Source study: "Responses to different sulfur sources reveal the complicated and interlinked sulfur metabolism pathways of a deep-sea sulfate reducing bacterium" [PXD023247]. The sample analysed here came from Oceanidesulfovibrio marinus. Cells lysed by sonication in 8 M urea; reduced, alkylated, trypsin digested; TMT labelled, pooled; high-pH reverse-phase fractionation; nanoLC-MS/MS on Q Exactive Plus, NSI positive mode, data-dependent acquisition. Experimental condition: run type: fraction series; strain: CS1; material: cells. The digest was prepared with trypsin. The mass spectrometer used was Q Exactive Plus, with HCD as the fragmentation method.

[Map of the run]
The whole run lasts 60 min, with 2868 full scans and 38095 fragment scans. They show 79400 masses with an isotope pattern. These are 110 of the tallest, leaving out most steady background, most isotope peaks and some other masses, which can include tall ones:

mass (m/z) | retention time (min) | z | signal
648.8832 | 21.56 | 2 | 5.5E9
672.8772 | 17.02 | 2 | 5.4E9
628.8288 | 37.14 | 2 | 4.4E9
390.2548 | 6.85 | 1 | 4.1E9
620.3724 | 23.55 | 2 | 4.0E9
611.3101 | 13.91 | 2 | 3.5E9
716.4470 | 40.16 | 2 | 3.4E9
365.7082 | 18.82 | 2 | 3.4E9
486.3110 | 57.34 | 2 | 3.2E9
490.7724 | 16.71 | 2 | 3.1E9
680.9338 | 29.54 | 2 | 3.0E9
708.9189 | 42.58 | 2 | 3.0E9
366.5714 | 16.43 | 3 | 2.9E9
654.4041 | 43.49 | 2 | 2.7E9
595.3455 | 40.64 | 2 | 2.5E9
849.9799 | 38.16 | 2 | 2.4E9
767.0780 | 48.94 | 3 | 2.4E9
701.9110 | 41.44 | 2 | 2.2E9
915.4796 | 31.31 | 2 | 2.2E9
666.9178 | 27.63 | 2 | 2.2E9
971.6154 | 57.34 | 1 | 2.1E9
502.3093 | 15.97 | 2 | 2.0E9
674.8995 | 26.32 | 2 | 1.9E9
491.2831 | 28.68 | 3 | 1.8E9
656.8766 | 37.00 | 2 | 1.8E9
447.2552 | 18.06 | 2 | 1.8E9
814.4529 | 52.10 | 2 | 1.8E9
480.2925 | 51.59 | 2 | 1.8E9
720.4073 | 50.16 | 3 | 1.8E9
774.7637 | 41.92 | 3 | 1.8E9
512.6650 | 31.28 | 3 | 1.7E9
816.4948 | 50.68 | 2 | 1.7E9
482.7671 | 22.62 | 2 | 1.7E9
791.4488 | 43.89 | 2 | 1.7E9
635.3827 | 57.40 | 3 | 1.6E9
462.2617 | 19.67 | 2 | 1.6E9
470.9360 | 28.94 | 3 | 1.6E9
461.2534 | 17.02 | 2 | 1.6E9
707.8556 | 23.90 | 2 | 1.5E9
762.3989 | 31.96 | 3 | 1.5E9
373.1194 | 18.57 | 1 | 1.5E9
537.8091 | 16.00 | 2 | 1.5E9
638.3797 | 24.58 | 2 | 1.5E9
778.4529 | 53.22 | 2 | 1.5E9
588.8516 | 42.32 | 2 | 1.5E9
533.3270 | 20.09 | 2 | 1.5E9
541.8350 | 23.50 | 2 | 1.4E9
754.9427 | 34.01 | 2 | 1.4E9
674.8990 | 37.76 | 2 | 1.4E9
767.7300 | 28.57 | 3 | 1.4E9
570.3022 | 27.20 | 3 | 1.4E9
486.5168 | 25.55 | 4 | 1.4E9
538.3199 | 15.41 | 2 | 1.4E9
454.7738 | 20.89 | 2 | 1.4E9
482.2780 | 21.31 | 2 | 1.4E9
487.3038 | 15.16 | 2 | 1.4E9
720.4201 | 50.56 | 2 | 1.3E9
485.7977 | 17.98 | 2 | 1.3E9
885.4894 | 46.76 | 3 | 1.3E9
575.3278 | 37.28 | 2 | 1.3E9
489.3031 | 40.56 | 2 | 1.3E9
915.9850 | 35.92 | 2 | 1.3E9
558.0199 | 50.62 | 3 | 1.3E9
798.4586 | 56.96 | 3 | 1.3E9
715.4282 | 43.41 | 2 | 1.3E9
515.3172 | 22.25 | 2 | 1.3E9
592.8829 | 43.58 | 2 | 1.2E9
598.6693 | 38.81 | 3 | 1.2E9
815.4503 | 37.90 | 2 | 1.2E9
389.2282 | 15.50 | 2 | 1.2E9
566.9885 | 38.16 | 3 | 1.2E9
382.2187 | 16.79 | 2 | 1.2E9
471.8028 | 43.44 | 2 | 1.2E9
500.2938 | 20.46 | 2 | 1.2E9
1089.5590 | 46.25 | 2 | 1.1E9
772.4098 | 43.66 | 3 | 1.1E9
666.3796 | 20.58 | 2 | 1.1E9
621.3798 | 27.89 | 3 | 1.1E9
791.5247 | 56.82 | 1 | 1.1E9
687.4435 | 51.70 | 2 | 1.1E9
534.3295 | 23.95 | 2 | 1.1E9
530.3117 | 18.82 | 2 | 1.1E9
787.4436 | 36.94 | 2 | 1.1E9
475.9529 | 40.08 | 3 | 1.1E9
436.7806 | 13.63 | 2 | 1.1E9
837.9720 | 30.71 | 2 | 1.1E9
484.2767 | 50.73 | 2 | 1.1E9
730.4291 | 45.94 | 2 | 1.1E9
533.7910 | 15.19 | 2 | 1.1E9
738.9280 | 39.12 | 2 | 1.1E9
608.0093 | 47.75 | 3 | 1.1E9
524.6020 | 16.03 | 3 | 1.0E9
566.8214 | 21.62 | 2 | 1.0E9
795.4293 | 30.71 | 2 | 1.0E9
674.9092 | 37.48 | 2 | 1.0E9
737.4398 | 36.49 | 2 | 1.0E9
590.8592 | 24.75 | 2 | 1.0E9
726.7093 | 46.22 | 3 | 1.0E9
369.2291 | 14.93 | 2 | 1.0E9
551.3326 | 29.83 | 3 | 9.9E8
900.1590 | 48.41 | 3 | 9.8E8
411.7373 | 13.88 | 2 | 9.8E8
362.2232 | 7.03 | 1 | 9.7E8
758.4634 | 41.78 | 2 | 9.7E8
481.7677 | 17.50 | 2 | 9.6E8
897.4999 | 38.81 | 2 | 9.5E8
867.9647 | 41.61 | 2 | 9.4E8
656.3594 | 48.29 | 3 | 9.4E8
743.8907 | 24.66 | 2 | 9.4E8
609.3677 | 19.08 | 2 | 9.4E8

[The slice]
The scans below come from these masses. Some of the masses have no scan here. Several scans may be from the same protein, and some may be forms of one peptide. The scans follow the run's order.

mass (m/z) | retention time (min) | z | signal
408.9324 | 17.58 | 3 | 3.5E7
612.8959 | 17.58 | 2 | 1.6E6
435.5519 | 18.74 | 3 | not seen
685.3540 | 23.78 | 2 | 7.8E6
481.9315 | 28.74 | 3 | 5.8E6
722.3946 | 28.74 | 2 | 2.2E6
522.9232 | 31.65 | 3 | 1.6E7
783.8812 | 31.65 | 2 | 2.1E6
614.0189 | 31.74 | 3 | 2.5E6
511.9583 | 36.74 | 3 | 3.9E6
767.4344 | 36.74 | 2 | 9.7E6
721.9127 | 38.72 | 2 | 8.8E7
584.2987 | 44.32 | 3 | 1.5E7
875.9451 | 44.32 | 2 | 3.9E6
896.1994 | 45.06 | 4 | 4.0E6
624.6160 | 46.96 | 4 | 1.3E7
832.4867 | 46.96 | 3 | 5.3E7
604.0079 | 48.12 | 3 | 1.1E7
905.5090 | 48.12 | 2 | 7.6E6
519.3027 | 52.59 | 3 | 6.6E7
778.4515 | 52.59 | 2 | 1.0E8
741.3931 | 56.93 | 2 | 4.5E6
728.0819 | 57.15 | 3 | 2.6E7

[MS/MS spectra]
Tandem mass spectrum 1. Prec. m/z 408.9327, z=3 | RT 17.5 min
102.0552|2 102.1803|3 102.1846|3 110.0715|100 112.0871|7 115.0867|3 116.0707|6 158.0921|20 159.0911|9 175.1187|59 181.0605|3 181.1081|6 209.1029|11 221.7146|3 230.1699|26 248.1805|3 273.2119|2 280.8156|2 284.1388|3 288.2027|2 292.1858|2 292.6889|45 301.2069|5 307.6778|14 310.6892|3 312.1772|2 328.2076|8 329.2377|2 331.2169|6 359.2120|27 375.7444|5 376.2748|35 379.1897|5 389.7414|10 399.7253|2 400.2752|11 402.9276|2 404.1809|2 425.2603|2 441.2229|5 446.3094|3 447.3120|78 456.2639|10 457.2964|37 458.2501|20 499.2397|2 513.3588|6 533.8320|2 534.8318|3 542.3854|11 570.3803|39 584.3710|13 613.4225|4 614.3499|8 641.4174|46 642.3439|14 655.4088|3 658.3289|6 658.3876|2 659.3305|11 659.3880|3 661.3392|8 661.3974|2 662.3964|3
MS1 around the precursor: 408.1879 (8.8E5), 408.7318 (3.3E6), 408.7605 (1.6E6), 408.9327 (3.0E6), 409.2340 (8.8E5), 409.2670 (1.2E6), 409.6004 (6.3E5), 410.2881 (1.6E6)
Assigned peaks: {"376.2748": "y1", "447.3120": "y2", "584.3710": "y3", "292.6889": "y3^2", "655.4088": "y4", "328.2076": "y4^2", "301.2069": "b1", "400.2752": "b2", "457.2964": "b3", "570.3803": "b4", "641.4174": "b5", "389.7414": "b6^2", "425.2603": "b7^2", "273.2119": "a1", "542.3854": "a4", "613.4225": "a5", "402.9276": "p-H2O^3", "181.1081": "internal-AH-CO", "209.1029": "internal-AH", "110.0715": "imm(H)", "230.1699": "cleaved tag"}
Likeliest peptide: [+229.1629]-AVGIAHAK[+229.1629]
Assignment confidence: confident
Alternatives: none
From: Methylenetetrahydrofolate reductase (metF, A0A6P1ZMM6)

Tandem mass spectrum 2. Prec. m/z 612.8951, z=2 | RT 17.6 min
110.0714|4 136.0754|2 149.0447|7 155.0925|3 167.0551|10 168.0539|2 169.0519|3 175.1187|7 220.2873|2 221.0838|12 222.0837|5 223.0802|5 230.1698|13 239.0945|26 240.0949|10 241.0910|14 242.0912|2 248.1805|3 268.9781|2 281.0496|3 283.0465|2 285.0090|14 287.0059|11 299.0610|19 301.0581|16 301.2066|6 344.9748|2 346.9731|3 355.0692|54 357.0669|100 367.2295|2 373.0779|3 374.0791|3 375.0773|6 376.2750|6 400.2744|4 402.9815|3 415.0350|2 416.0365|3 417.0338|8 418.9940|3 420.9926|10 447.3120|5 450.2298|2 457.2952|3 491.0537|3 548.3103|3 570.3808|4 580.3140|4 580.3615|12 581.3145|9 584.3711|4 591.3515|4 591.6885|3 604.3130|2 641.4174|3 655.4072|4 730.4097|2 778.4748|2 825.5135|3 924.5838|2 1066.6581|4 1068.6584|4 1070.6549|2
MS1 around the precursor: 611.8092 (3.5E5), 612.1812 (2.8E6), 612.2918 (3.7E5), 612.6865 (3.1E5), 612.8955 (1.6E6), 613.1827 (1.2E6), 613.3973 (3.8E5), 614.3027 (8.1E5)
The same neutral mass as scan 1, at another charge and at about the same time. The peaks in common include that scan's b2, b3, b4, b5, y1, y2, y3 and y4.
Assigned peaks: {"376.2750": "y1", "447.3120": "y2", "584.3711": "y3", "655.4072": "y4", "825.5135": "y6", "924.5838": "y7", "301.2066": "b1", "400.2744": "b2", "457.2952": "b3", "570.3808": "b4", "641.4174": "b5", "778.4748": "b6", "110.0714": "imm(H)", "230.1698": "cleaved tag"}
Likeliest peptide: [+229.1629]-AVGIAHAK[+229.1629]
Assignment confidence: fairly confident
Alternatives: none
From: Methylenetetrahydrofolate reductase (metF, A0A6P1ZMM6)

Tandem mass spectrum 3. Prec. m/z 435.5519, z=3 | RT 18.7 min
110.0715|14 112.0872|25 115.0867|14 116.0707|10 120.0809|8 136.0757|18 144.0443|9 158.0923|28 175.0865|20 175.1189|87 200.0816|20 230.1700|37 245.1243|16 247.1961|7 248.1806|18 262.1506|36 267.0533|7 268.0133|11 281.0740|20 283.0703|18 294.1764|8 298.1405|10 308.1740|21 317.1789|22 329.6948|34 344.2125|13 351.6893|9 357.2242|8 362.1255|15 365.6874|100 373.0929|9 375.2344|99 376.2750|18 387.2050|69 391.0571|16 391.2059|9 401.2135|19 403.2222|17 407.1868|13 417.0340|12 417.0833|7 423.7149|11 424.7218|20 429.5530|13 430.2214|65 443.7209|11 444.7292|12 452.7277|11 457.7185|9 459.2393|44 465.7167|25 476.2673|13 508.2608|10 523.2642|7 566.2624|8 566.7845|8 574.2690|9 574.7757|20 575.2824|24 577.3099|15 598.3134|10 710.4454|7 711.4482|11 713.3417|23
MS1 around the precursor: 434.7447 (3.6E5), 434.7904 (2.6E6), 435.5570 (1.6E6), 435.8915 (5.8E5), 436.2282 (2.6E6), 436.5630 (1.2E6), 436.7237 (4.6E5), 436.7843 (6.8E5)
Assigned peaks: none made
Likeliest peptide: no confident match

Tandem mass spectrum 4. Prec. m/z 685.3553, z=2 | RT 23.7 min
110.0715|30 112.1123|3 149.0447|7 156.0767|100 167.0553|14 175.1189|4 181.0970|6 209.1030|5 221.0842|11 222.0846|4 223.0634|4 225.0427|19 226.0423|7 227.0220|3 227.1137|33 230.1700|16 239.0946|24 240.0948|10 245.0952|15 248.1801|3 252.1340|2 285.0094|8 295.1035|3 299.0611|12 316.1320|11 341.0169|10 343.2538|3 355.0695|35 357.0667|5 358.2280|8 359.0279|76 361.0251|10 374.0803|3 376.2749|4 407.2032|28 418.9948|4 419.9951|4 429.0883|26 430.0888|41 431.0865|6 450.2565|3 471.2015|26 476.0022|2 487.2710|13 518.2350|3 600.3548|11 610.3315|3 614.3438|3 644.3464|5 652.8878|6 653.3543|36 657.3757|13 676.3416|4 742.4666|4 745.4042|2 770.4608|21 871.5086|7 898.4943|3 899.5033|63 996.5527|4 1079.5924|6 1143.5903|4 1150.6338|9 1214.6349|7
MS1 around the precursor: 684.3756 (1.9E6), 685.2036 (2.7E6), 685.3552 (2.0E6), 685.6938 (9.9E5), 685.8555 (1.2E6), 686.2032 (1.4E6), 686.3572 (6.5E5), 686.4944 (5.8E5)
Assigned peaks: {"156.0767": "y1", "227.1137": "y2", "471.2015": "y4", "358.2280": "b1", "487.2710": "b2", "600.3548": "b3", "657.3757": "b4", "770.4608": "b5", "899.5033": "b6", "996.5527": "b7", "1143.5903": "b8", "1214.6349": "b9", "209.1030": "y2-H2O", "407.2032": "y4-CH4SO", "1079.5924": "b8-CH4SO", "1150.6338": "b9-CH4SO", "742.4666": "a5", "871.5086": "a6", "653.3543": "p-CH4SO^2", "676.3416": "p-H2O^2", "316.1320": "internal-PM[+15.9949]A", "110.0715": "imm(H)", "230.1700": "cleaved tag"}
Likeliest peptide: [+229.1629]-QEIGLEPM[+15.9949]AH
Assignment confidence: confident
Alternatives: none
From: Methylenetetrahydrofolate reductase (metF, A0A6P1ZMM6)

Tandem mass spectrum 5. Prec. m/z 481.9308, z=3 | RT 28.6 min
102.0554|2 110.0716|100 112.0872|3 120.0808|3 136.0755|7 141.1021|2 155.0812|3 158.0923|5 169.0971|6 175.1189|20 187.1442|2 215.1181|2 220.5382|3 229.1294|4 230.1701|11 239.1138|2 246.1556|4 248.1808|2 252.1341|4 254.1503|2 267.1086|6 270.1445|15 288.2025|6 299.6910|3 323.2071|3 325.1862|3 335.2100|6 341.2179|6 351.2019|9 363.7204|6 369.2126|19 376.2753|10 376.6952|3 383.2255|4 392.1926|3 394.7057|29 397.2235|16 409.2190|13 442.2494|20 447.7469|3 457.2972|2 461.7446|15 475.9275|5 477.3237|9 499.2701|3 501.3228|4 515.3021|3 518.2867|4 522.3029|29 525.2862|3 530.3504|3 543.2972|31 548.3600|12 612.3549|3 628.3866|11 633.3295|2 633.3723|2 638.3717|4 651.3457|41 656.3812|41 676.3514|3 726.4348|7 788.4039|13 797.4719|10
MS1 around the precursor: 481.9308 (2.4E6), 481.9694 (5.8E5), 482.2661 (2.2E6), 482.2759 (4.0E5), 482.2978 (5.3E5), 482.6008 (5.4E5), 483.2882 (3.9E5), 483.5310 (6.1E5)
Assigned peaks: {"175.1189": "y1", "246.1556": "y2", "409.2190": "y3", "522.3029": "y4", "651.3457": "y5", "788.4039": "y6", "394.7057": "y6^2", "442.2494": "b2", "543.2972": "b3", "656.3812": "b4", "397.2235": "b5^2", "461.7446": "b6^2", "518.2867": "b7^2", "158.0923": "y1-NH3", "229.1294": "y2-NH3", "392.1926": "y3-NH3", "633.3295": "y5-H2O", "525.2862": "b3-H2O", "638.3717": "b4-H2O", "515.3021": "a3", "628.3866": "a4", "475.9275": "p-H2O^3", "239.1138": "internal-HE-CO", "267.1086": "internal-HE", "102.0554": "imm(E)", "110.0716": "imm(H)", "112.0872": "imm(R-NH3)", "136.0755": "imm(Y)", "230.1701": "cleaved tag"}
Likeliest peptide: [+229.1629]-PDTLHELYAR
Assignment confidence: confident
Alternatives: none
From: Tetratricopeptide repeat protein (E8L03_19970, A0ABX6NLR1)

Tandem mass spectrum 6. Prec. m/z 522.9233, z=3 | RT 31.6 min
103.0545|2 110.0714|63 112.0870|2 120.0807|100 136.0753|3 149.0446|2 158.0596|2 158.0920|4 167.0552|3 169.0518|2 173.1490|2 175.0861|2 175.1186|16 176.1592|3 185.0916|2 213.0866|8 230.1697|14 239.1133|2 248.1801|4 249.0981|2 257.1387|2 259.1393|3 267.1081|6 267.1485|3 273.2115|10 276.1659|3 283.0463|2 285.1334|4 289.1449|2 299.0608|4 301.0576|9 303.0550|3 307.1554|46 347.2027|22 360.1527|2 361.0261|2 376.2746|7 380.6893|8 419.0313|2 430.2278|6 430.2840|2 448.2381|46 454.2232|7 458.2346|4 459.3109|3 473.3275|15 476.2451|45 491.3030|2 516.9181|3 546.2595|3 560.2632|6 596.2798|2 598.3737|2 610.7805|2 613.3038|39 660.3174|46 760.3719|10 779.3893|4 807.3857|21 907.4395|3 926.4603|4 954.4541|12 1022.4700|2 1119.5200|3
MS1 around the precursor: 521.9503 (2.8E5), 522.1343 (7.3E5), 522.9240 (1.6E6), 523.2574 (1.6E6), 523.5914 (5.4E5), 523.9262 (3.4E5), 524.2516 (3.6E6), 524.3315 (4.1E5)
Assigned peaks: {"175.1186": "y1", "276.1659": "y2", "347.2027": "y3", "476.2451": "y4", "613.3038": "y5", "307.1554": "y5^2", "760.3719": "y6", "380.6893": "y6^2", "907.4395": "y7", "454.2232": "y7^2", "1022.4700": "y8", "1119.5200": "y9", "560.2632": "y9^2", "448.2381": "b1", "660.3174": "b3", "807.3857": "b4", "954.4541": "b5", "546.2595": "b6^2", "610.7805": "b7^2", "158.0920": "y1-NH3", "259.1393": "y2-NH3", "458.2346": "y4-H2O", "596.2798": "y5-NH3", "779.3893": "a4", "926.4603": "a5", "516.9181": "p-H2O^3", "185.0916": "internal-PD-CO", "213.0866": "internal-PD", "239.1133": "internal-HE-CO", "249.0981": "internal-HE-H2O", "257.1387": "internal-FH-CO", "267.1081": "internal-HE", "285.1334": "internal-FH", "360.1527": "internal-PDF", "110.0714": "imm(H)", "112.0870": "imm(R-NH3)", "120.0807": "imm(F)", "230.1697": "cleaved tag"}
Likeliest peptide: [+229.1629]-W[+31.9898]PDFFHEATR
Assignment confidence: fairly confident
Alternatives: none
From: Methylenetetrahydrofolate reductase (metF, A0A6P1ZMM6)

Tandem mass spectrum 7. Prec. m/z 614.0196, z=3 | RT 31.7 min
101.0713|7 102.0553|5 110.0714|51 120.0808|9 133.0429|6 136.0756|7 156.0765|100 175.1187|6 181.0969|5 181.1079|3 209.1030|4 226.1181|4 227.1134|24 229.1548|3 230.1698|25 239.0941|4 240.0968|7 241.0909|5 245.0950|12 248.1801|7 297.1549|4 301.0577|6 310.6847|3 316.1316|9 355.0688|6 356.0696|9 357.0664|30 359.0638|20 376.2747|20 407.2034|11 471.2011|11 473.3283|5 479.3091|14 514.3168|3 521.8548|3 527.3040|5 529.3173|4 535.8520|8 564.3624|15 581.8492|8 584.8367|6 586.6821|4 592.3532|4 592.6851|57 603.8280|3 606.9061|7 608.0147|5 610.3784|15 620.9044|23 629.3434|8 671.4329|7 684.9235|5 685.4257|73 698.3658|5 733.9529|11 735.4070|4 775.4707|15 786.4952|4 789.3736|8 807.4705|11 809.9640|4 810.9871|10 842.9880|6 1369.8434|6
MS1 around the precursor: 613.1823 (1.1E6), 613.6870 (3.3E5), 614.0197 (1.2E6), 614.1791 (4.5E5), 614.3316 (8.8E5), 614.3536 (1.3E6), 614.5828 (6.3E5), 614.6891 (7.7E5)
Relative to scan 4, the neutral mass is about 470.34 Da heavier. Recurring here: scan 4's y1, y2 and y4. Moved by the same mass: scan 4's b6 to 1369.8434 (b8 here).
Assigned peaks: {"156.0765": "y1", "227.1134": "y2", "471.2011": "y4", "479.3091": "b4^2", "535.8520": "b5^2", "564.3624": "b6^2", "620.9044": "b7^2", "1369.8434": "b8", "685.4257": "b8^2", "733.9529": "b9^2", "807.4705": "b10^2", "842.9880": "b11^2", "209.1030": "y2-H2O", "407.2034": "y4-CH4SO", "592.6851": "p-CH4SO^3", "608.0147": "p-H2O^3", "245.0950": "internal-PM[+15.9949]", "316.1316": "internal-PM[+15.9949]A", "101.0713": "imm(Q)", "102.0553": "imm(E)", "110.0714": "imm(H)", "230.1698": "cleaved tag"}
Likeliest peptide: [+229.1629]-LK[+229.1629]QEIGLEPM[+15.9949]AH
Assignment confidence: confident
Alternatives: none
From: Methylenetetrahydrofolate reductase (metF, A0A6P1ZMM6)

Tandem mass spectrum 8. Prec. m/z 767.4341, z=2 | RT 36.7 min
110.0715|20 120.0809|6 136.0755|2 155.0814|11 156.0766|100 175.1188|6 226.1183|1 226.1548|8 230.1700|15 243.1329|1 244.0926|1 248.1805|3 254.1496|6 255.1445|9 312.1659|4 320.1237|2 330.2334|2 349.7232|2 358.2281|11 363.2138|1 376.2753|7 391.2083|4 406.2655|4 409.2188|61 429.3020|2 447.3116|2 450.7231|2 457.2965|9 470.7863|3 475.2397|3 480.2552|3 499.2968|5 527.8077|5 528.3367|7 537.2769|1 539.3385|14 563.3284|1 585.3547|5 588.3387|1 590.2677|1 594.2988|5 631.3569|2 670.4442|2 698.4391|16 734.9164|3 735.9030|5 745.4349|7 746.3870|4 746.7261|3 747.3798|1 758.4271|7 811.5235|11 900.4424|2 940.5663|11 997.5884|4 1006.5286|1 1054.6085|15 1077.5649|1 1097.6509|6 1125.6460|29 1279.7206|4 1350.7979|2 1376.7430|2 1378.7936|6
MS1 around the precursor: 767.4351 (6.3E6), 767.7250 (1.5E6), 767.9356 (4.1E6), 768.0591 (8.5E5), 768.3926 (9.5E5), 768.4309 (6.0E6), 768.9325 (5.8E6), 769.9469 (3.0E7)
Assigned peaks: {"156.0766": "y1", "255.1445": "y2", "312.1659": "y3", "409.2188": "y4", "480.2552": "y5", "537.2769": "y6", "594.2988": "y7", "1006.5286": "y11", "1077.5649": "y12", "358.2281": "b1", "457.2965": "b2", "528.3367": "b3", "585.3547": "b4", "698.4391": "b5", "811.5235": "b6", "940.5663": "b7", "997.5884": "b8", "1054.6085": "b9", "1125.6460": "b10", "1279.7206": "b12", "1378.7936": "b13", "391.2083": "y4-H2O", "330.2334": "a1", "429.3020": "a2", "670.4442": "a5", "1097.6509": "a10", "1350.7979": "a13", "758.4271": "p-H2O^2", "155.0814": "internal-PG", "226.1183": "internal-GAP", "243.1329": "internal-LE", "244.0926": "internal-EGG", "254.1496": "internal-PGV", "110.0715": "imm(H)", "230.1700": "cleaved tag"}
Likeliest peptide: [+229.1629]-QVAGLLEGGAPGVH
Assignment confidence: confident
Alternatives: none
From: Methylenetetrahydrofolate reductase (metF, A0A6P1ZMM6)

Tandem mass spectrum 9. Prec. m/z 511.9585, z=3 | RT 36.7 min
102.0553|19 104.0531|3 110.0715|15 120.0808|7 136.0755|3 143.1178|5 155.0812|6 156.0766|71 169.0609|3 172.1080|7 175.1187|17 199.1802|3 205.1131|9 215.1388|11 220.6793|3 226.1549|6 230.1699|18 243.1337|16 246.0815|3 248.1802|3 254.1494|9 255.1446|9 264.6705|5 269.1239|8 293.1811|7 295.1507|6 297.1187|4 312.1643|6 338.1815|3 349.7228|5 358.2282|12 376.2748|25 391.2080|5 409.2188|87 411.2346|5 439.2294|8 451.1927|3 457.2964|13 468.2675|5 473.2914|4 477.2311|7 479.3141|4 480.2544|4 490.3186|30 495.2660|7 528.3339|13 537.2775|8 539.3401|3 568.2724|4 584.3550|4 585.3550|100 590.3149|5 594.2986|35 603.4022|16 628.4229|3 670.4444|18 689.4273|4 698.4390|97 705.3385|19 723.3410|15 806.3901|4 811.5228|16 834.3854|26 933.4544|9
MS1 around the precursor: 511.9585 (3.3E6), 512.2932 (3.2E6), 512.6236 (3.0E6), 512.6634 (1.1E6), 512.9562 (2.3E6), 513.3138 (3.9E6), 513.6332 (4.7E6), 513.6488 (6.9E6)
The same neutral mass as scan 8, in a different charge state and at about the same time. Shared peaks include scan 8's b6, y1, y2, y3, y4, y5, y6 and y7.
Assigned peaks: {"156.0766": "y1", "255.1446": "y2", "312.1643": "y3", "409.2188": "y4", "205.1131": "y4^2", "480.2544": "y5", "537.2775": "y6", "594.2986": "y7", "723.3410": "y8", "358.2282": "b1", "457.2964": "b2", "528.3339": "b3", "585.3550": "b4", "698.4390": "b5", "811.5228": "b6", "391.2080": "y4-H2O", "670.4444": "a5", "155.0812": "internal-PG", "215.1388": "internal-LE-CO", "243.1337": "internal-LE", "254.1494": "internal-PGV", "102.0553": "imm(E)", "110.0715": "imm(H)", "230.1699": "cleaved tag"}
Likeliest peptide: [+229.1629]-QVAGLLEGGAPGVH
Assignment confidence: confident
Alternatives: none
From: Methylenetetrahydrofolate reductase (metF, A0A6P1ZMM6)

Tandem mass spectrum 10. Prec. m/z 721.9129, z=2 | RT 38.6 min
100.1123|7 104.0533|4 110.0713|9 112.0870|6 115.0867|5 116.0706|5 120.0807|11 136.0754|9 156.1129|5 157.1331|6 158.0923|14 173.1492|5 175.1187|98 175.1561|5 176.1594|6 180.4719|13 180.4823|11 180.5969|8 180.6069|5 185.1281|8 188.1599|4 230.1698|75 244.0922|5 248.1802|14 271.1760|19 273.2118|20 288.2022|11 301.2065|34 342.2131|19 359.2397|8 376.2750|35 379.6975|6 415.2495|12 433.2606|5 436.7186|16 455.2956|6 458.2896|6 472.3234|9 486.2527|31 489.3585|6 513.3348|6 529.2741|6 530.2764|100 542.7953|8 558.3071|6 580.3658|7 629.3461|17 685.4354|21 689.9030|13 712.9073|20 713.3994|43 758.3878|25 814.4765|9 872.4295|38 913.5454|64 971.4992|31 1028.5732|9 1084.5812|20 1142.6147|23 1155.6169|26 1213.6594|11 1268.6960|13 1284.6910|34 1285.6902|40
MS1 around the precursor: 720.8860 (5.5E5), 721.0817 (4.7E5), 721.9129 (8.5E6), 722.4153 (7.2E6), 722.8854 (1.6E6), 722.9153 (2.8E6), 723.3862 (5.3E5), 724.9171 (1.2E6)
Assigned peaks: {"175.1187": "y1", "288.2022": "y2", "359.2397": "y3", "472.3234": "y4", "685.4354": "y6", "814.4765": "y7", "913.5454": "y8", "1028.5732": "y9", "1142.6147": "y10", "301.2065": "b1", "415.2495": "b2", "530.2764": "b3", "629.3461": "b4", "758.3878": "b5", "872.4295": "b6", "971.4992": "b7", "1084.5812": "b8", "1155.6169": "b9", "1268.6960": "b10", "158.0923": "y1-NH3", "271.1760": "y2-NH3", "342.2131": "y3-NH3", "455.2956": "y4-NH3", "273.2118": "a1", "712.9073": "p-H2O^2", "713.3994": "p-NH3^2", "157.1331": "internal-LA-CO", "185.1281": "internal-LA", "244.0922": "internal-EN", "112.0870": "imm(R-NH3)", "230.1698": "cleaved tag"}
Likeliest peptide: [+229.1629]-ANDVENVLALR
Assignment confidence: confident
Alternatives: none
From: Methylenetetrahydrofolate reductase (metF, A0A6P1ZMM6)

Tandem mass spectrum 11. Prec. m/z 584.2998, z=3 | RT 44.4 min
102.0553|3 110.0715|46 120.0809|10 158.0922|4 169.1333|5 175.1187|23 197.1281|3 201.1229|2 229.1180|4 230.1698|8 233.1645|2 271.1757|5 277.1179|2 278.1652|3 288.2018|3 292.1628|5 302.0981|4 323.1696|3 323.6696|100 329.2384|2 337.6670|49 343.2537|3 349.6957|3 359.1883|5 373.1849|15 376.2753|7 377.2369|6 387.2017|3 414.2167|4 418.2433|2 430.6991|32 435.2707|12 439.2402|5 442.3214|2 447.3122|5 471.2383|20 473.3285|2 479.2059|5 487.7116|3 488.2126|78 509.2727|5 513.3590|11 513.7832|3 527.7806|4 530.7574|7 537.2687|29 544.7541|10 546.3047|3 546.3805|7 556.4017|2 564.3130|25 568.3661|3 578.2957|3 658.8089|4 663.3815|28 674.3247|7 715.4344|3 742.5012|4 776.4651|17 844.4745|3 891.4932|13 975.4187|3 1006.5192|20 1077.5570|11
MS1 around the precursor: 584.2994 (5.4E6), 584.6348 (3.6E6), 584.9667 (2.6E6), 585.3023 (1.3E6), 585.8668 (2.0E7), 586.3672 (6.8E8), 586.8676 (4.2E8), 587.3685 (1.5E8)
Assigned peaks: {"175.1187": "y1", "288.2018": "y2", "435.2707": "y3", "564.3130": "y4", "663.3815": "y5", "776.4651": "y6", "891.4932": "y7", "1006.5192": "y8", "1077.5570": "y9", "377.2369": "b1", "537.2687": "b2", "674.3247": "b3", "337.6670": "b3^2", "373.1849": "b4^2", "430.6991": "b5^2", "975.4187": "b6", "488.2126": "b6^2", "544.7541": "b7^2", "658.8089": "b9^2", "158.0922": "y1-NH3", "271.1757": "y2-NH3", "418.2433": "y3-NH3", "546.3047": "y4-H2O", "479.2059": "b6-H2O^2", "509.2727": "a2", "578.2957": "p-H2O^3", "201.1229": "internal-DL-CO", "229.1180": "internal-DL", "277.1179": "internal-EF", "302.0981": "internal-AN[+0.9840]D", "102.0553": "imm(E)", "110.0715": "imm(H)", "120.0809": "imm(F)", "230.1698": "cleaved tag"}
Likeliest peptide: [+229.1629]-FC[+57.0215]HAN[+0.9840]DLVEFIR
Assignment confidence: confident
Alternatives: none
From: Methylenetetrahydrofolate reductase (metF, A0A6P1ZMM6)

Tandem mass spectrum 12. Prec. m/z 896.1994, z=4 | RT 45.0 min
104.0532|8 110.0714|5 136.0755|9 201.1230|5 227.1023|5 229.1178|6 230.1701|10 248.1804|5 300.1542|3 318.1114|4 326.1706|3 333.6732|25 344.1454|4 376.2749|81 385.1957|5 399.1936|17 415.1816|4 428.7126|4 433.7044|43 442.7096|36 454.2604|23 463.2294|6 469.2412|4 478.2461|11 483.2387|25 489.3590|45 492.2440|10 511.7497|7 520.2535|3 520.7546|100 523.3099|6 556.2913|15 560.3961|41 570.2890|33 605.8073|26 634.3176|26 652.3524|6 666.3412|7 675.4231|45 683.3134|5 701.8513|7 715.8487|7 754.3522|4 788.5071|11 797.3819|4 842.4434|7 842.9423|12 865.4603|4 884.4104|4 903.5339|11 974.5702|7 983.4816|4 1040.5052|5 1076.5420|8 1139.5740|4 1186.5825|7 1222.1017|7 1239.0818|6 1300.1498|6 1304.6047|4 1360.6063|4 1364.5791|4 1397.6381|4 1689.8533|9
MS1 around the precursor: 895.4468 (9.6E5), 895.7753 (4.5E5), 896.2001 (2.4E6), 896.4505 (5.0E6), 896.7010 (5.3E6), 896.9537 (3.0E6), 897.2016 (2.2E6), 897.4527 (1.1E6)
Assigned peaks: {"376.2749": "y1", "489.3590": "y2", "560.3961": "y3", "675.4231": "y4", "788.5071": "y5", "903.5339": "y6", "974.5702": "y7", "1689.8533": "y14", "1076.5420": "y18^2", "1186.5825": "y20^2", "1222.1017": "y21^2", "1300.1498": "y23^2", "454.2604": "b2", "666.3412": "b4", "333.6732": "b4^2", "797.3819": "b5", "399.1936": "b5^2", "884.4104": "b6", "442.7096": "b6^2", "983.4816": "b7", "492.2440": "b7^2", "1040.5052": "b8", "520.7546": "b8^2", "1139.5740": "b9", "570.2890": "b9^2", "605.8073": "b10^2", "634.3176": "b11^2", "715.8487": "b12^2", "1239.0818": "b22^2", "1304.6047": "b23^2", "1397.6381": "b25^2", "433.7044": "b6-H2O^2", "483.2387": "b7-H2O^2", "511.7497": "b8-H2O^2", "201.1230": "internal-EV-CO", "227.1023": "internal-PE", "229.1178": "internal-EV", "300.1542": "internal-ADL", "318.1114": "internal-MAD", "326.1706": "internal-PEV", "344.1454": "internal-DLD", "415.1816": "internal-ADLD", "463.2294": "internal-PEVH", "104.0532": "imm(M)", "110.0714": "imm(H)", "136.0755": "imm(Y)", "230.1701": "cleaved tag"}
Likeliest peptide: [+229.1629]-SHPDMSVGVAGYPEVHPEAESAMADLDALK[+229.1629]
Assignment confidence: confident
Alternatives: none
From: Methylenetetrahydrofolate reductase (metF, A0A6P1ZMM6)

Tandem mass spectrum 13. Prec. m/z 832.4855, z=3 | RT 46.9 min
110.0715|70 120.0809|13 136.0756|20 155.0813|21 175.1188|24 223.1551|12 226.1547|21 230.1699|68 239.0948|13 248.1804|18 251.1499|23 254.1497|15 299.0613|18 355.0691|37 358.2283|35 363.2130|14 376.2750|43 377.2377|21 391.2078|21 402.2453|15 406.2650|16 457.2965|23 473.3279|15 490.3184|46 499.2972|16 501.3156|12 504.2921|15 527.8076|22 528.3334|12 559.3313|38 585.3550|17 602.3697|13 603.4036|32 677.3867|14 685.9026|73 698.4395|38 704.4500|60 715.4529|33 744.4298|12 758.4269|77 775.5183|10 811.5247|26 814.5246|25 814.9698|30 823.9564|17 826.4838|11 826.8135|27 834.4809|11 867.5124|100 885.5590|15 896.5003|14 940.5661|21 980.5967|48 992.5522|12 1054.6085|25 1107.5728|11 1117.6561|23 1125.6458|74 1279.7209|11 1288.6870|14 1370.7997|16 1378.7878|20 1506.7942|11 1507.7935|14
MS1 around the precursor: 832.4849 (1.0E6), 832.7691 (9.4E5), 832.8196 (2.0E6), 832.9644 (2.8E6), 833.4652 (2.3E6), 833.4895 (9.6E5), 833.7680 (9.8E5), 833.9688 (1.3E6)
Compared with scan 9, this peptide measures about 961.58 Da heavier. Shared peaks include that scan's b1, b2, b3, b4, b5 and b6. Shifted by that mass, divided by the ion's charge: scan 9's y1 to 1117.6561 (y7 here), y4 to 1370.7997 (y10 here), y4^2 to 685.9026 (y10^2 here).
Assigned peaks: {"376.2750": "y1", "490.3184": "y2", "603.4036": "y3", "704.4500": "y4", "867.5124": "y5", "980.5967": "y6", "1117.6561": "y7", "559.3313": "y7^2", "1370.7997": "y10", "685.9026": "y10^2", "358.2283": "b1", "457.2965": "b2", "528.3334": "b3", "585.3550": "b4", "698.4395": "b5", "811.5247": "b6", "940.5661": "b7", "1054.6085": "b9", "1125.6458": "b10", "1279.7209": "b12", "1378.7878": "b13", "758.4269": "b14^2", "814.9698": "b15^2", "896.5003": "b16^2", "677.3867": "y10-NH3^2", "826.4838": "p-H2O^3", "826.8135": "p-NH3^3", "155.0813": "internal-PG", "223.1551": "internal-HL-CO", "251.1499": "internal-HL", "254.1497": "internal-PGV", "391.2078": "internal-PGVH", "504.2921": "internal-PGVHL", "110.0715": "imm(H)", "136.0756": "imm(Y)", "230.1699": "cleaved tag"}
Likeliest peptide: [+229.1629]-QVAGLLEGGAPGVHLYTLNK[+229.1629]
Assignment confidence: confident
Alternatives: none
From: Methylenetetrahydrofolate reductase (metF, A0A6P1ZMM6)

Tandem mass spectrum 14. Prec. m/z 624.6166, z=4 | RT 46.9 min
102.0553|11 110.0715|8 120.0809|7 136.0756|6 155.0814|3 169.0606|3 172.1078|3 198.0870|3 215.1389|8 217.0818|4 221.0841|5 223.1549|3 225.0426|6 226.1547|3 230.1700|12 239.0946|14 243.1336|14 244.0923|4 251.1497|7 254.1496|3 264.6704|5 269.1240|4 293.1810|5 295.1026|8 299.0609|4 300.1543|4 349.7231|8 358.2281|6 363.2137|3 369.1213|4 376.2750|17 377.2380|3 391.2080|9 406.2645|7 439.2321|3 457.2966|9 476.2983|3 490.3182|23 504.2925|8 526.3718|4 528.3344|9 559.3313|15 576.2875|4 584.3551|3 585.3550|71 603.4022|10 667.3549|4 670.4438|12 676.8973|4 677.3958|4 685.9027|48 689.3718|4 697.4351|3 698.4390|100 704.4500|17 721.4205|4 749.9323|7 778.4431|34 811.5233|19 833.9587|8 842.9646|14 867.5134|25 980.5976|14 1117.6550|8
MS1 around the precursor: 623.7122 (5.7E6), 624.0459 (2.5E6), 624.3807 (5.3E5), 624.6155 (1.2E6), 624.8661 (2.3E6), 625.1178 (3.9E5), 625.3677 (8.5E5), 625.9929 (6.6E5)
The same neutral mass as scan 13, in a different charge state and at about the same time. Recurring here: scan 13's y2, y3, y4, y5, y6, y7, y7^2 and y10^2.
Assigned peaks: {"376.2750": "y1", "490.3182": "y2", "603.4022": "y3", "704.4500": "y4", "867.5134": "y5", "980.5976": "y6", "1117.6550": "y7", "559.3313": "y7^2", "685.9027": "y10^2", "721.4205": "y11^2", "749.9323": "y12^2", "778.4431": "y13^2", "842.9646": "y14^2", "358.2281": "b1", "457.2966": "b2", "528.3344": "b3", "585.3550": "b4", "698.4390": "b5", "811.5233": "b6", "676.8973": "y10-H2O^2", "677.3958": "y10-NH3^2", "833.9587": "y14-H2O^2", "670.4438": "a5", "155.0814": "internal-PG", "215.1389": "internal-TL", "223.1549": "internal-HL-CO", "243.1336": "internal-LE", "244.0923": "internal-EGG", "251.1497": "internal-HL", "254.1496": "internal-PGV", "300.1543": "internal-LEG", "391.2080": "internal-PGVH", "504.2925": "internal-PGVHL", "667.3549": "internal-PGVHLY", "102.0553": "imm(E)", "110.0715": "imm(H)", "136.0756": "imm(Y)", "230.1700": "cleaved tag"}
Likeliest peptide: [+229.1629]-QVAGLLEGGAPGVHLYTLNK[+229.1629]
Assignment confidence: confident
Alternatives: none
From: Methylenetetrahydrofolate reductase (metF, A0A6P1ZMM6)

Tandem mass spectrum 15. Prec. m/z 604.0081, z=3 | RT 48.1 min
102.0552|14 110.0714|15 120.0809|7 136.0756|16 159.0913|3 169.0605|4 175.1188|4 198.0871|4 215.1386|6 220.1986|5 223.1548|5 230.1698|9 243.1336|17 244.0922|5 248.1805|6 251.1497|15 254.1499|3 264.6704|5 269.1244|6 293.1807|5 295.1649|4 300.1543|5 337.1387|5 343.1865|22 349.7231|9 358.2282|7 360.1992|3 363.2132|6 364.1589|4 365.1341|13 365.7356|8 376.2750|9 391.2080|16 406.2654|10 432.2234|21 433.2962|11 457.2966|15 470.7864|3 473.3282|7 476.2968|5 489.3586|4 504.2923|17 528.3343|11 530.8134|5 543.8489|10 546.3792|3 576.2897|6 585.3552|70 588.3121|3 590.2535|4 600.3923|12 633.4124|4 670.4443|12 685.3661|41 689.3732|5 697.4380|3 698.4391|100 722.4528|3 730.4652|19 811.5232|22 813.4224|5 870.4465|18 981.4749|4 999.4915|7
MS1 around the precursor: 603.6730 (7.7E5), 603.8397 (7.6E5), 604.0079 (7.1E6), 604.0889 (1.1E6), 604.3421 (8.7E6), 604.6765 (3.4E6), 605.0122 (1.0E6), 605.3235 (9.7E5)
Compared with scan 9, the neutral mass is about 276.15 Da heavier. The peaks in common include scan 9's b1, b2, b3, b4, b5 and b6. Moved by the same mass, divided by the ion's charge: that scan's y1 to 432.2234 (y3 here), y3 to 588.3121 (y5 here), y4 to 685.3661 (y6 here), y4^2 to 343.1865 (y6^2 here), y6 to 813.4224 (y8 here).
Assigned peaks: {"295.1649": "y2", "432.2234": "y3", "588.3121": "y5", "685.3661": "y6", "343.1865": "y6^2", "813.4224": "y8", "870.4465": "y9", "999.4915": "y10", "358.2282": "b1", "457.2966": "b2", "528.3343": "b3", "585.3552": "b4", "698.4391": "b5", "811.5232": "b6", "981.4749": "y10-H2O", "670.4443": "a5", "215.1386": "internal-LE-CO", "223.1548": "internal-HL-CO", "243.1336": "internal-LE", "244.0922": "internal-EGG", "251.1497": "internal-HL", "254.1499": "internal-PGV", "300.1543": "internal-LEG", "391.2080": "internal-PGVH", "504.2923": "internal-PGVHL", "102.0552": "imm(E)", "110.0714": "imm(H)", "136.0756": "imm(Y)", "230.1698": "cleaved tag"}
Likeliest peptide: [+229.1629]-QVAGLLEGGAPGVHLY
Assignment confidence: confident
Alternatives: none
From: Methylenetetrahydrofolate reductase (metF, A0A6P1ZMM6)

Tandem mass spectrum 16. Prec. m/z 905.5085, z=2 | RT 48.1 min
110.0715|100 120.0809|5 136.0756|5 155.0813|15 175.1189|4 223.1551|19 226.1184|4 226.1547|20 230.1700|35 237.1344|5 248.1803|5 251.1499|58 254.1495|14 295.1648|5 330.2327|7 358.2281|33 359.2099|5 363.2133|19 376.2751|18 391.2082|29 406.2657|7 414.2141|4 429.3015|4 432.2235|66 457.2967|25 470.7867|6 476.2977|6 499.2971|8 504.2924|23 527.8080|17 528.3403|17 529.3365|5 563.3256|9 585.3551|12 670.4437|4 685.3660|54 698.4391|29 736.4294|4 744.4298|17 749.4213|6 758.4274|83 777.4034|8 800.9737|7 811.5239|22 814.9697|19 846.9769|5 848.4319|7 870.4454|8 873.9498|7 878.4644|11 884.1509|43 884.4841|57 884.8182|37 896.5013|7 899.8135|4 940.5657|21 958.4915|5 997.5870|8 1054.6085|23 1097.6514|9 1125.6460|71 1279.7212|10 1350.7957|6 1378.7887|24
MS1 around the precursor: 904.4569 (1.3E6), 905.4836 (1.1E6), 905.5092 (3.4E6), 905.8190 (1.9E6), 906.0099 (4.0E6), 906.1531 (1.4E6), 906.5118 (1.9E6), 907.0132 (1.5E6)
Same neutral mass as scan 15, in a different charge state and at about the same time. The peaks in common include scan 15's b2, b4, b5, b6, y2, y3, y6 and y9.
Assigned peaks: {"295.1648": "y2", "432.2235": "y3", "685.3660": "y6", "870.4454": "y9", "358.2281": "b1", "457.2967": "b2", "585.3551": "b4", "698.4391": "b5", "811.5239": "b6", "940.5657": "b7", "997.5870": "b8", "1054.6085": "b9", "1125.6460": "b10", "1279.7212": "b12", "1378.7887": "b13", "758.4274": "b14^2", "814.9697": "b15^2", "414.2141": "y3-H2O", "749.4213": "b14-H2O^2", "330.2327": "a1", "429.3015": "a2", "670.4437": "a5", "1097.6514": "a10", "1350.7957": "a13", "896.5013": "p-H2O^2", "155.0813": "internal-PG", "223.1551": "internal-HL-CO", "226.1184": "internal-GAP", "237.1344": "internal-VH", "251.1499": "internal-HL", "254.1495": "internal-PGV", "391.2082": "internal-PGVH", "504.2924": "internal-PGVHL", "110.0715": "imm(H)", "136.0756": "imm(Y)", "230.1700": "cleaved tag"}
Likeliest peptide: [+229.1629]-QVAGLLEGGAPGVHLY
Assignment confidence: confident
Alternatives: none
From: Methylenetetrahydrofolate reductase (metF, A0A6P1ZMM6)

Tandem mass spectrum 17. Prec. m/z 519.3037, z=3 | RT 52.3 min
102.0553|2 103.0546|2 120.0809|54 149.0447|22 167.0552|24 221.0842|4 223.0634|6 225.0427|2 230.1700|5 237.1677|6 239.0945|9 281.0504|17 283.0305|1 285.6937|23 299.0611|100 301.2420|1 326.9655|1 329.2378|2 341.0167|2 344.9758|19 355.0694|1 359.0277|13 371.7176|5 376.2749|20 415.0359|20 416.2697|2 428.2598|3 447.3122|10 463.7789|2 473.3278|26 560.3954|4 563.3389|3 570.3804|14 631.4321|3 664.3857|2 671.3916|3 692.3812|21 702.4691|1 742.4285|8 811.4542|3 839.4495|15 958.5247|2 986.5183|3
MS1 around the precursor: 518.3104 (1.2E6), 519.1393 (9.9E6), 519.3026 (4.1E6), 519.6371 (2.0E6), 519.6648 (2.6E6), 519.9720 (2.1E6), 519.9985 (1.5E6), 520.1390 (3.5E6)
Assigned peaks: {"376.2749": "y1", "473.3278": "y2", "237.1677": "y2^2", "570.3804": "y3", "285.6937": "y3^2", "329.2378": "b1", "416.2697": "b2", "563.3389": "b3", "692.3812": "b4", "839.4495": "b5", "986.5183": "b6", "301.2420": "a1", "664.3857": "a4", "811.4542": "a5", "958.5247": "a6", "102.0553": "imm(E)", "120.0809": "imm(F)", "230.1700": "cleaved tag"}
Likeliest peptide: [+229.1629]-VSFEFFPPK[+229.1629]
Assignment confidence: confident
Alternatives: none
From: Methylenetetrahydrofolate reductase (metF, A0A6P1ZMM6)

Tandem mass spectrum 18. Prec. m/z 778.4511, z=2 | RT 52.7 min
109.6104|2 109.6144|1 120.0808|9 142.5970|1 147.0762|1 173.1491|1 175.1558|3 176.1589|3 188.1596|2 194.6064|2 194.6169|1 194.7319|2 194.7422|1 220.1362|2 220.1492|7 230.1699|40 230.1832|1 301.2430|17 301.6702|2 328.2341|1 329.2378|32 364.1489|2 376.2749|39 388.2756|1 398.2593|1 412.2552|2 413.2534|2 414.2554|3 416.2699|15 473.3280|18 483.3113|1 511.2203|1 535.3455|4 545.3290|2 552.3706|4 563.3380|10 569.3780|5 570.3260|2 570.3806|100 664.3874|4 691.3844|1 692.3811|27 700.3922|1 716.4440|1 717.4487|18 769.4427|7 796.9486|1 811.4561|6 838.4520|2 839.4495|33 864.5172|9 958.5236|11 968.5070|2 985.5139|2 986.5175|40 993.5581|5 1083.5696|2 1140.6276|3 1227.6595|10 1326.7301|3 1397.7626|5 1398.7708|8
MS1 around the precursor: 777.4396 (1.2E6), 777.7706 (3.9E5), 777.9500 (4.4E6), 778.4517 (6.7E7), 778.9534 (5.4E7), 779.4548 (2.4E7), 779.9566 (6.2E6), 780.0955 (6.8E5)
The same neutral mass as scan 17, at another charge and at about the same time. Recurring here: that scan's b2, b3, b4, b5, b6, y1, y2 and y3.
Assigned peaks: {"376.2749": "y1", "473.3280": "y2", "570.3806": "y3", "717.4487": "y4", "864.5172": "y5", "993.5581": "y6", "1140.6276": "y7", "1227.6595": "y8", "329.2378": "b1", "416.2699": "b2", "563.3380": "b3", "692.3811": "b4", "839.4495": "b5", "986.5175": "b6", "1083.5696": "b7", "552.3706": "y3-H2O", "398.2593": "b2-H2O", "545.3290": "b3-H2O", "968.5070": "b6-H2O", "301.2430": "a1", "388.2756": "a2", "535.3455": "a3", "664.3874": "a4", "811.4561": "a5", "958.5236": "a6", "769.4427": "p-H2O^2", "364.1489": "internal-SFE", "511.2203": "internal-SFEF", "120.0808": "imm(F)", "230.1699": "cleaved tag"}
Likeliest peptide: [+229.1629]-VSFEFFPPK[+229.1629]
Assignment confidence: confident
Alternatives: none
From: Methylenetetrahydrofolate reductase (metF, A0A6P1ZMM6)

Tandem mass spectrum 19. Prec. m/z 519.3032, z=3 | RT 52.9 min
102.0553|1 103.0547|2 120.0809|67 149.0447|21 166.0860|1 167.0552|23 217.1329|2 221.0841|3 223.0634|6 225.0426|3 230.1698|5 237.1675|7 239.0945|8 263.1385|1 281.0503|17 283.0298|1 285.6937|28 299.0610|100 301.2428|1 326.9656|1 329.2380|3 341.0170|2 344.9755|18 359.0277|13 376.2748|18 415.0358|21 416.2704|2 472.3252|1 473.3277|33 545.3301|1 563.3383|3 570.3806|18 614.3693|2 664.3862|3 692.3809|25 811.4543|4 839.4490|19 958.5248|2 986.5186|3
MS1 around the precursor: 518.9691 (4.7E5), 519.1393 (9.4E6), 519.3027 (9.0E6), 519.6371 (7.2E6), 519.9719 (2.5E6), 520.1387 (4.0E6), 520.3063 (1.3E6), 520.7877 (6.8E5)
The same neutral mass as scan 18, in a different charge state and at about the same time. Recurring here: that scan's b2, b3, b4, b5, b6, y1, y2 and y3.
Assigned peaks: {"376.2748": "y1", "473.3277": "y2", "237.1675": "y2^2", "570.3806": "y3", "285.6937": "y3^2", "329.2380": "b1", "416.2704": "b2", "563.3383": "b3", "692.3809": "b4", "839.4490": "b5", "986.5186": "b6", "545.3301": "b3-H2O", "301.2428": "a1", "664.3862": "a4", "811.4543": "a5", "958.5248": "a6", "102.0553": "imm(E)", "120.0809": "imm(F)", "230.1698": "cleaved tag"}
Likeliest peptide: [+229.1629]-VSFEFFPPK[+229.1629]
Assignment confidence: confident
Alternatives: none
From: Methylenetetrahydrofolate reductase (metF, A0A6P1ZMM6)

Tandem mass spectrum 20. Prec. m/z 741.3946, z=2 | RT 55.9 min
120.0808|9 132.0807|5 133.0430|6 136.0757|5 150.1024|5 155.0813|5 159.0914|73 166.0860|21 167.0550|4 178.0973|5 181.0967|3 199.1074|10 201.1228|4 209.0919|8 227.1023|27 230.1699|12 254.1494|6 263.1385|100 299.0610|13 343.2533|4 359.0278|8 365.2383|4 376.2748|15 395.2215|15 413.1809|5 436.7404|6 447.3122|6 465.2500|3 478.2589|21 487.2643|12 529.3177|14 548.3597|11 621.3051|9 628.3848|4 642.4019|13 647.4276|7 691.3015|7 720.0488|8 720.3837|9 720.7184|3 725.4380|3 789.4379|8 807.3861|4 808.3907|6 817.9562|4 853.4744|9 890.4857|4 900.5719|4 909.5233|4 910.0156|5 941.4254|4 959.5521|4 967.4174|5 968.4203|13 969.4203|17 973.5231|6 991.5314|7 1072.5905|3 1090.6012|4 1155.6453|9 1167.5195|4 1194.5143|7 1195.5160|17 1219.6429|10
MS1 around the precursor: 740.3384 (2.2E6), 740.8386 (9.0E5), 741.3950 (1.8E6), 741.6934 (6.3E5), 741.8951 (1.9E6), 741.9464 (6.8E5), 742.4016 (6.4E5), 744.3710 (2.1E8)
Assigned peaks: {"166.0860": "y1", "263.1385": "y2", "343.2533": "b1", "529.3177": "b3", "642.4019": "b4", "789.4379": "b5", "890.4857": "b6", "991.5314": "b7", "1090.6012": "b8", "1219.6429": "b9", "725.4380": "b5-CH4SO", "973.5231": "b7-H2O", "1072.5905": "b8-H2O", "1155.6453": "b9-CH4SO", "120.0808": "imm(F)", "230.1699": "cleaved tag"}
Likeliest peptide: [+229.1629]-IADLM[+15.9949]TTVEPF
Assignment confidence: confident
Alternatives: none
From: Methylenetetrahydrofolate reductase (metF, A0A6P1ZMM6)

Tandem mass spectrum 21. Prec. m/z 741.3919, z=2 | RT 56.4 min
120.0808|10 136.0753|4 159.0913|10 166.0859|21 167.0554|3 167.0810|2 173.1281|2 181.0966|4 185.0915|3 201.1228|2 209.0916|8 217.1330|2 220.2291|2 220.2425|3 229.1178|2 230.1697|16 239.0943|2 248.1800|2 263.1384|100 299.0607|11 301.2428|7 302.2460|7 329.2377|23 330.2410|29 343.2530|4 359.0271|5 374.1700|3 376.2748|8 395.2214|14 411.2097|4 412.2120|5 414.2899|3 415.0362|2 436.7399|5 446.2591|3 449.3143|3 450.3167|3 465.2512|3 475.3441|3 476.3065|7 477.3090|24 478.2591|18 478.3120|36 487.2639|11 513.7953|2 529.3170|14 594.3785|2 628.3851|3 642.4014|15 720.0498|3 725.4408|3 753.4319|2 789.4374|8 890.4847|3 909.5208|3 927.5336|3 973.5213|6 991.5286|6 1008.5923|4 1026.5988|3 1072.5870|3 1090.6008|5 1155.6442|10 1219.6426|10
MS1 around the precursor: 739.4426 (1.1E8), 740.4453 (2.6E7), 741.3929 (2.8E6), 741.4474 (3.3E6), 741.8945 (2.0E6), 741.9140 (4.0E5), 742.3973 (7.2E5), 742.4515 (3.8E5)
The same precursor as scan 20. Recurring here: scan 20's b4, b5, b6, b7, b8, b9, y1 and y2.
Assigned peaks: {"166.0859": "y1", "263.1384": "y2", "343.2530": "b1", "414.2899": "b2", "529.3170": "b3", "642.4014": "b4", "789.4374": "b5", "890.4847": "b6", "991.5286": "b7", "1090.6008": "b8", "1219.6426": "b9", "374.1700": "y3-H2O", "725.4408": "b5-CH4SO", "927.5336": "b7-CH4SO", "973.5213": "b7-H2O", "1026.5988": "b8-CH4SO", "1072.5870": "b8-H2O", "1155.6442": "b9-CH4SO", "120.0808": "imm(F)", "230.1697": "cleaved tag"}
Likeliest peptide: [+229.1629]-IADLM[+15.9949]TTVEPF
Assignment confidence: confident
Alternatives: none
From: Methylenetetrahydrofolate reductase (metF, A0A6P1ZMM6)

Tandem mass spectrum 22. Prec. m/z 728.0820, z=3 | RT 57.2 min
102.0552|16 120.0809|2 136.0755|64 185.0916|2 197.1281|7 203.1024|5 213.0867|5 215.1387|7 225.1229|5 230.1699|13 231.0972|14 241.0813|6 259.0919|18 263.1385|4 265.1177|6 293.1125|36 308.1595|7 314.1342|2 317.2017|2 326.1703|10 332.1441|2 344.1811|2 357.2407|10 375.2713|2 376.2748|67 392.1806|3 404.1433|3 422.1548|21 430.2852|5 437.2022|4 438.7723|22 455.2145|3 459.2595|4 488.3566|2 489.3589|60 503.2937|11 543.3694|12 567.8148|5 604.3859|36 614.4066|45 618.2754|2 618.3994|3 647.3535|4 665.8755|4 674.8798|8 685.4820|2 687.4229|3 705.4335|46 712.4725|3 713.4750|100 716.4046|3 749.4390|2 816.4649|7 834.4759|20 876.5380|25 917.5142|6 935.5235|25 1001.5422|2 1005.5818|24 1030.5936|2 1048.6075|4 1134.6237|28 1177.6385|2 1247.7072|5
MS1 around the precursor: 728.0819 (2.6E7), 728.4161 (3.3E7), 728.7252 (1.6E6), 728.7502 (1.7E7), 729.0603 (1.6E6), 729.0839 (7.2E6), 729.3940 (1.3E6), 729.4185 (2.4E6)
Assigned peaks: {"376.2748": "y1", "489.3589": "y2", "604.3859": "y3", "705.4335": "y4", "834.4759": "y5", "935.5235": "y6", "1048.6075": "y7", "317.2017": "b1", "430.2852": "b2", "543.3694": "b3", "614.4066": "b4", "713.4750": "b5", "876.5380": "b6", "1005.5818": "b7", "1134.6237": "b8", "1247.7072": "b9", "687.4229": "y4-H2O", "816.4649": "y5-H2O", "917.5142": "y6-H2O", "459.2595": "y6-H2O^2", "1030.5936": "y7-H2O", "685.4820": "a5", "197.1281": "internal-LT-H2O", "203.1024": "internal-TE-CO", "213.0867": "internal-TE-H2O", "215.1387": "internal-LT", "231.0972": "internal-TE", "241.0813": "internal-EE-H2O", "259.0919": "internal-EE", "263.1385": "internal-VY", "265.1177": "internal-YE-CO", "293.1125": "internal-YE", "314.1342": "internal-TET-H2O", "326.1703": "internal-ELT-H2O", "332.1441": "internal-TET", "344.1811": "internal-ELT", "392.1806": "internal-VYE", "404.1433": "internal-YEE-H2O", "422.1548": "internal-YEE", "102.0552": "imm(E)", "136.0755": "imm(Y)", "230.1699": "cleaved tag"}
Likeliest peptide: [+229.1629]-SLLAVYEELTETDLK[+229.1629]
Assignment confidence: confident
Alternatives: none
From: Tetratricopeptide repeat protein (E8L03_19970, A0ABX6NLR1)

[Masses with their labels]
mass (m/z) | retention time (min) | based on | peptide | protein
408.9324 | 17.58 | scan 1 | [+229.1629]-AVGIAHAK[+229.1629] | metF
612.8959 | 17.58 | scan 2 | [+229.1629]-AVGIAHAK[+229.1629] | metF
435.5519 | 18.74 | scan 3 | not assigned | -
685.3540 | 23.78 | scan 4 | [+229.1629]-QEIGLEPM[+15.9949]AH | metF
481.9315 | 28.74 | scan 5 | [+229.1629]-PDTLHELYAR | Tetratricopeptide repeat protein (A0ABX6NLR1)
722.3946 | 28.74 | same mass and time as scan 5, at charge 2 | [+229.1629]-PDTLHELYAR | Tetratricopeptide repeat protein (A0ABX6NLR1)
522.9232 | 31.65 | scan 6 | [+229.1629]-W[+31.9898]PDFFHEATR | metF
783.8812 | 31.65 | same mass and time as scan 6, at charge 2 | [+229.1629]-W[+31.9898]PDFFHEATR | metF
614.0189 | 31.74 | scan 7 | [+229.1629]-LK[+229.1629]QEIGLEPM[+15.9949]AH | metF
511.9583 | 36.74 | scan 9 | [+229.1629]-QVAGLLEGGAPGVH | metF
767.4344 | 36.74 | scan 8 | [+229.1629]-QVAGLLEGGAPGVH | metF
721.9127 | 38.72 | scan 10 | [+229.1629]-ANDVENVLALR | metF
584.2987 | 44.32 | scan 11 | [+229.1629]-FC[+57.0215]HAN[+0.9840]DLVEFIR | metF
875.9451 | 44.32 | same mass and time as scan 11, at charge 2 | [+229.1629]-FC[+57.0215]HAN[+0.9840]DLVEFIR | metF
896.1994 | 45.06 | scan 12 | [+229.1629]-SHPDMSVGVAGYPEVHPEAESAMADLDALK[+229.1629] | metF
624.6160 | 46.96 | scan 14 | [+229.1629]-QVAGLLEGGAPGVHLYTLNK[+229.1629] | metF
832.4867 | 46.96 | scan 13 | [+229.1629]-QVAGLLEGGAPGVHLYTLNK[+229.1629] | metF
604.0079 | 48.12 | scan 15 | [+229.1629]-QVAGLLEGGAPGVHLY | metF
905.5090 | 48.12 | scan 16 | [+229.1629]-QVAGLLEGGAPGVHLY | metF
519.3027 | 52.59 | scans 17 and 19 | [+229.1629]-VSFEFFPPK[+229.1629] | metF
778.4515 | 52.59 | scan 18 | [+229.1629]-VSFEFFPPK[+229.1629] | metF
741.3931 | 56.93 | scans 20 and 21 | [+229.1629]-IADLM[+15.9949]TTVEPF | metF
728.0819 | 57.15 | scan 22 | [+229.1629]-SLLAVYEELTETDLK[+229.1629] | Tetratricopeptide repeat protein (A0ABX6NLR1)

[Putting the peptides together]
- Scans 1, 2, 4, 6, 7, 8, 9, 10, 11, 12, 13, 14, 15, 16, 17, 18, 19, 20 and 21: 12 peptides of Methylenetetrahydrofolate reductase (metF, A0A6P1ZMM6). These scans cover residues 3-22, 27-36, 66-77, 97-107, 124-135, 137-166, 257-264 and 266-285 of its 309 residues.
- Scans 5 and 22: 2 peptides of Tetratricopeptide repeat protein (E8L03_19970, A0ABX6NLR1). These scans cover residues 135-144 and 265-279 of its 429 residues.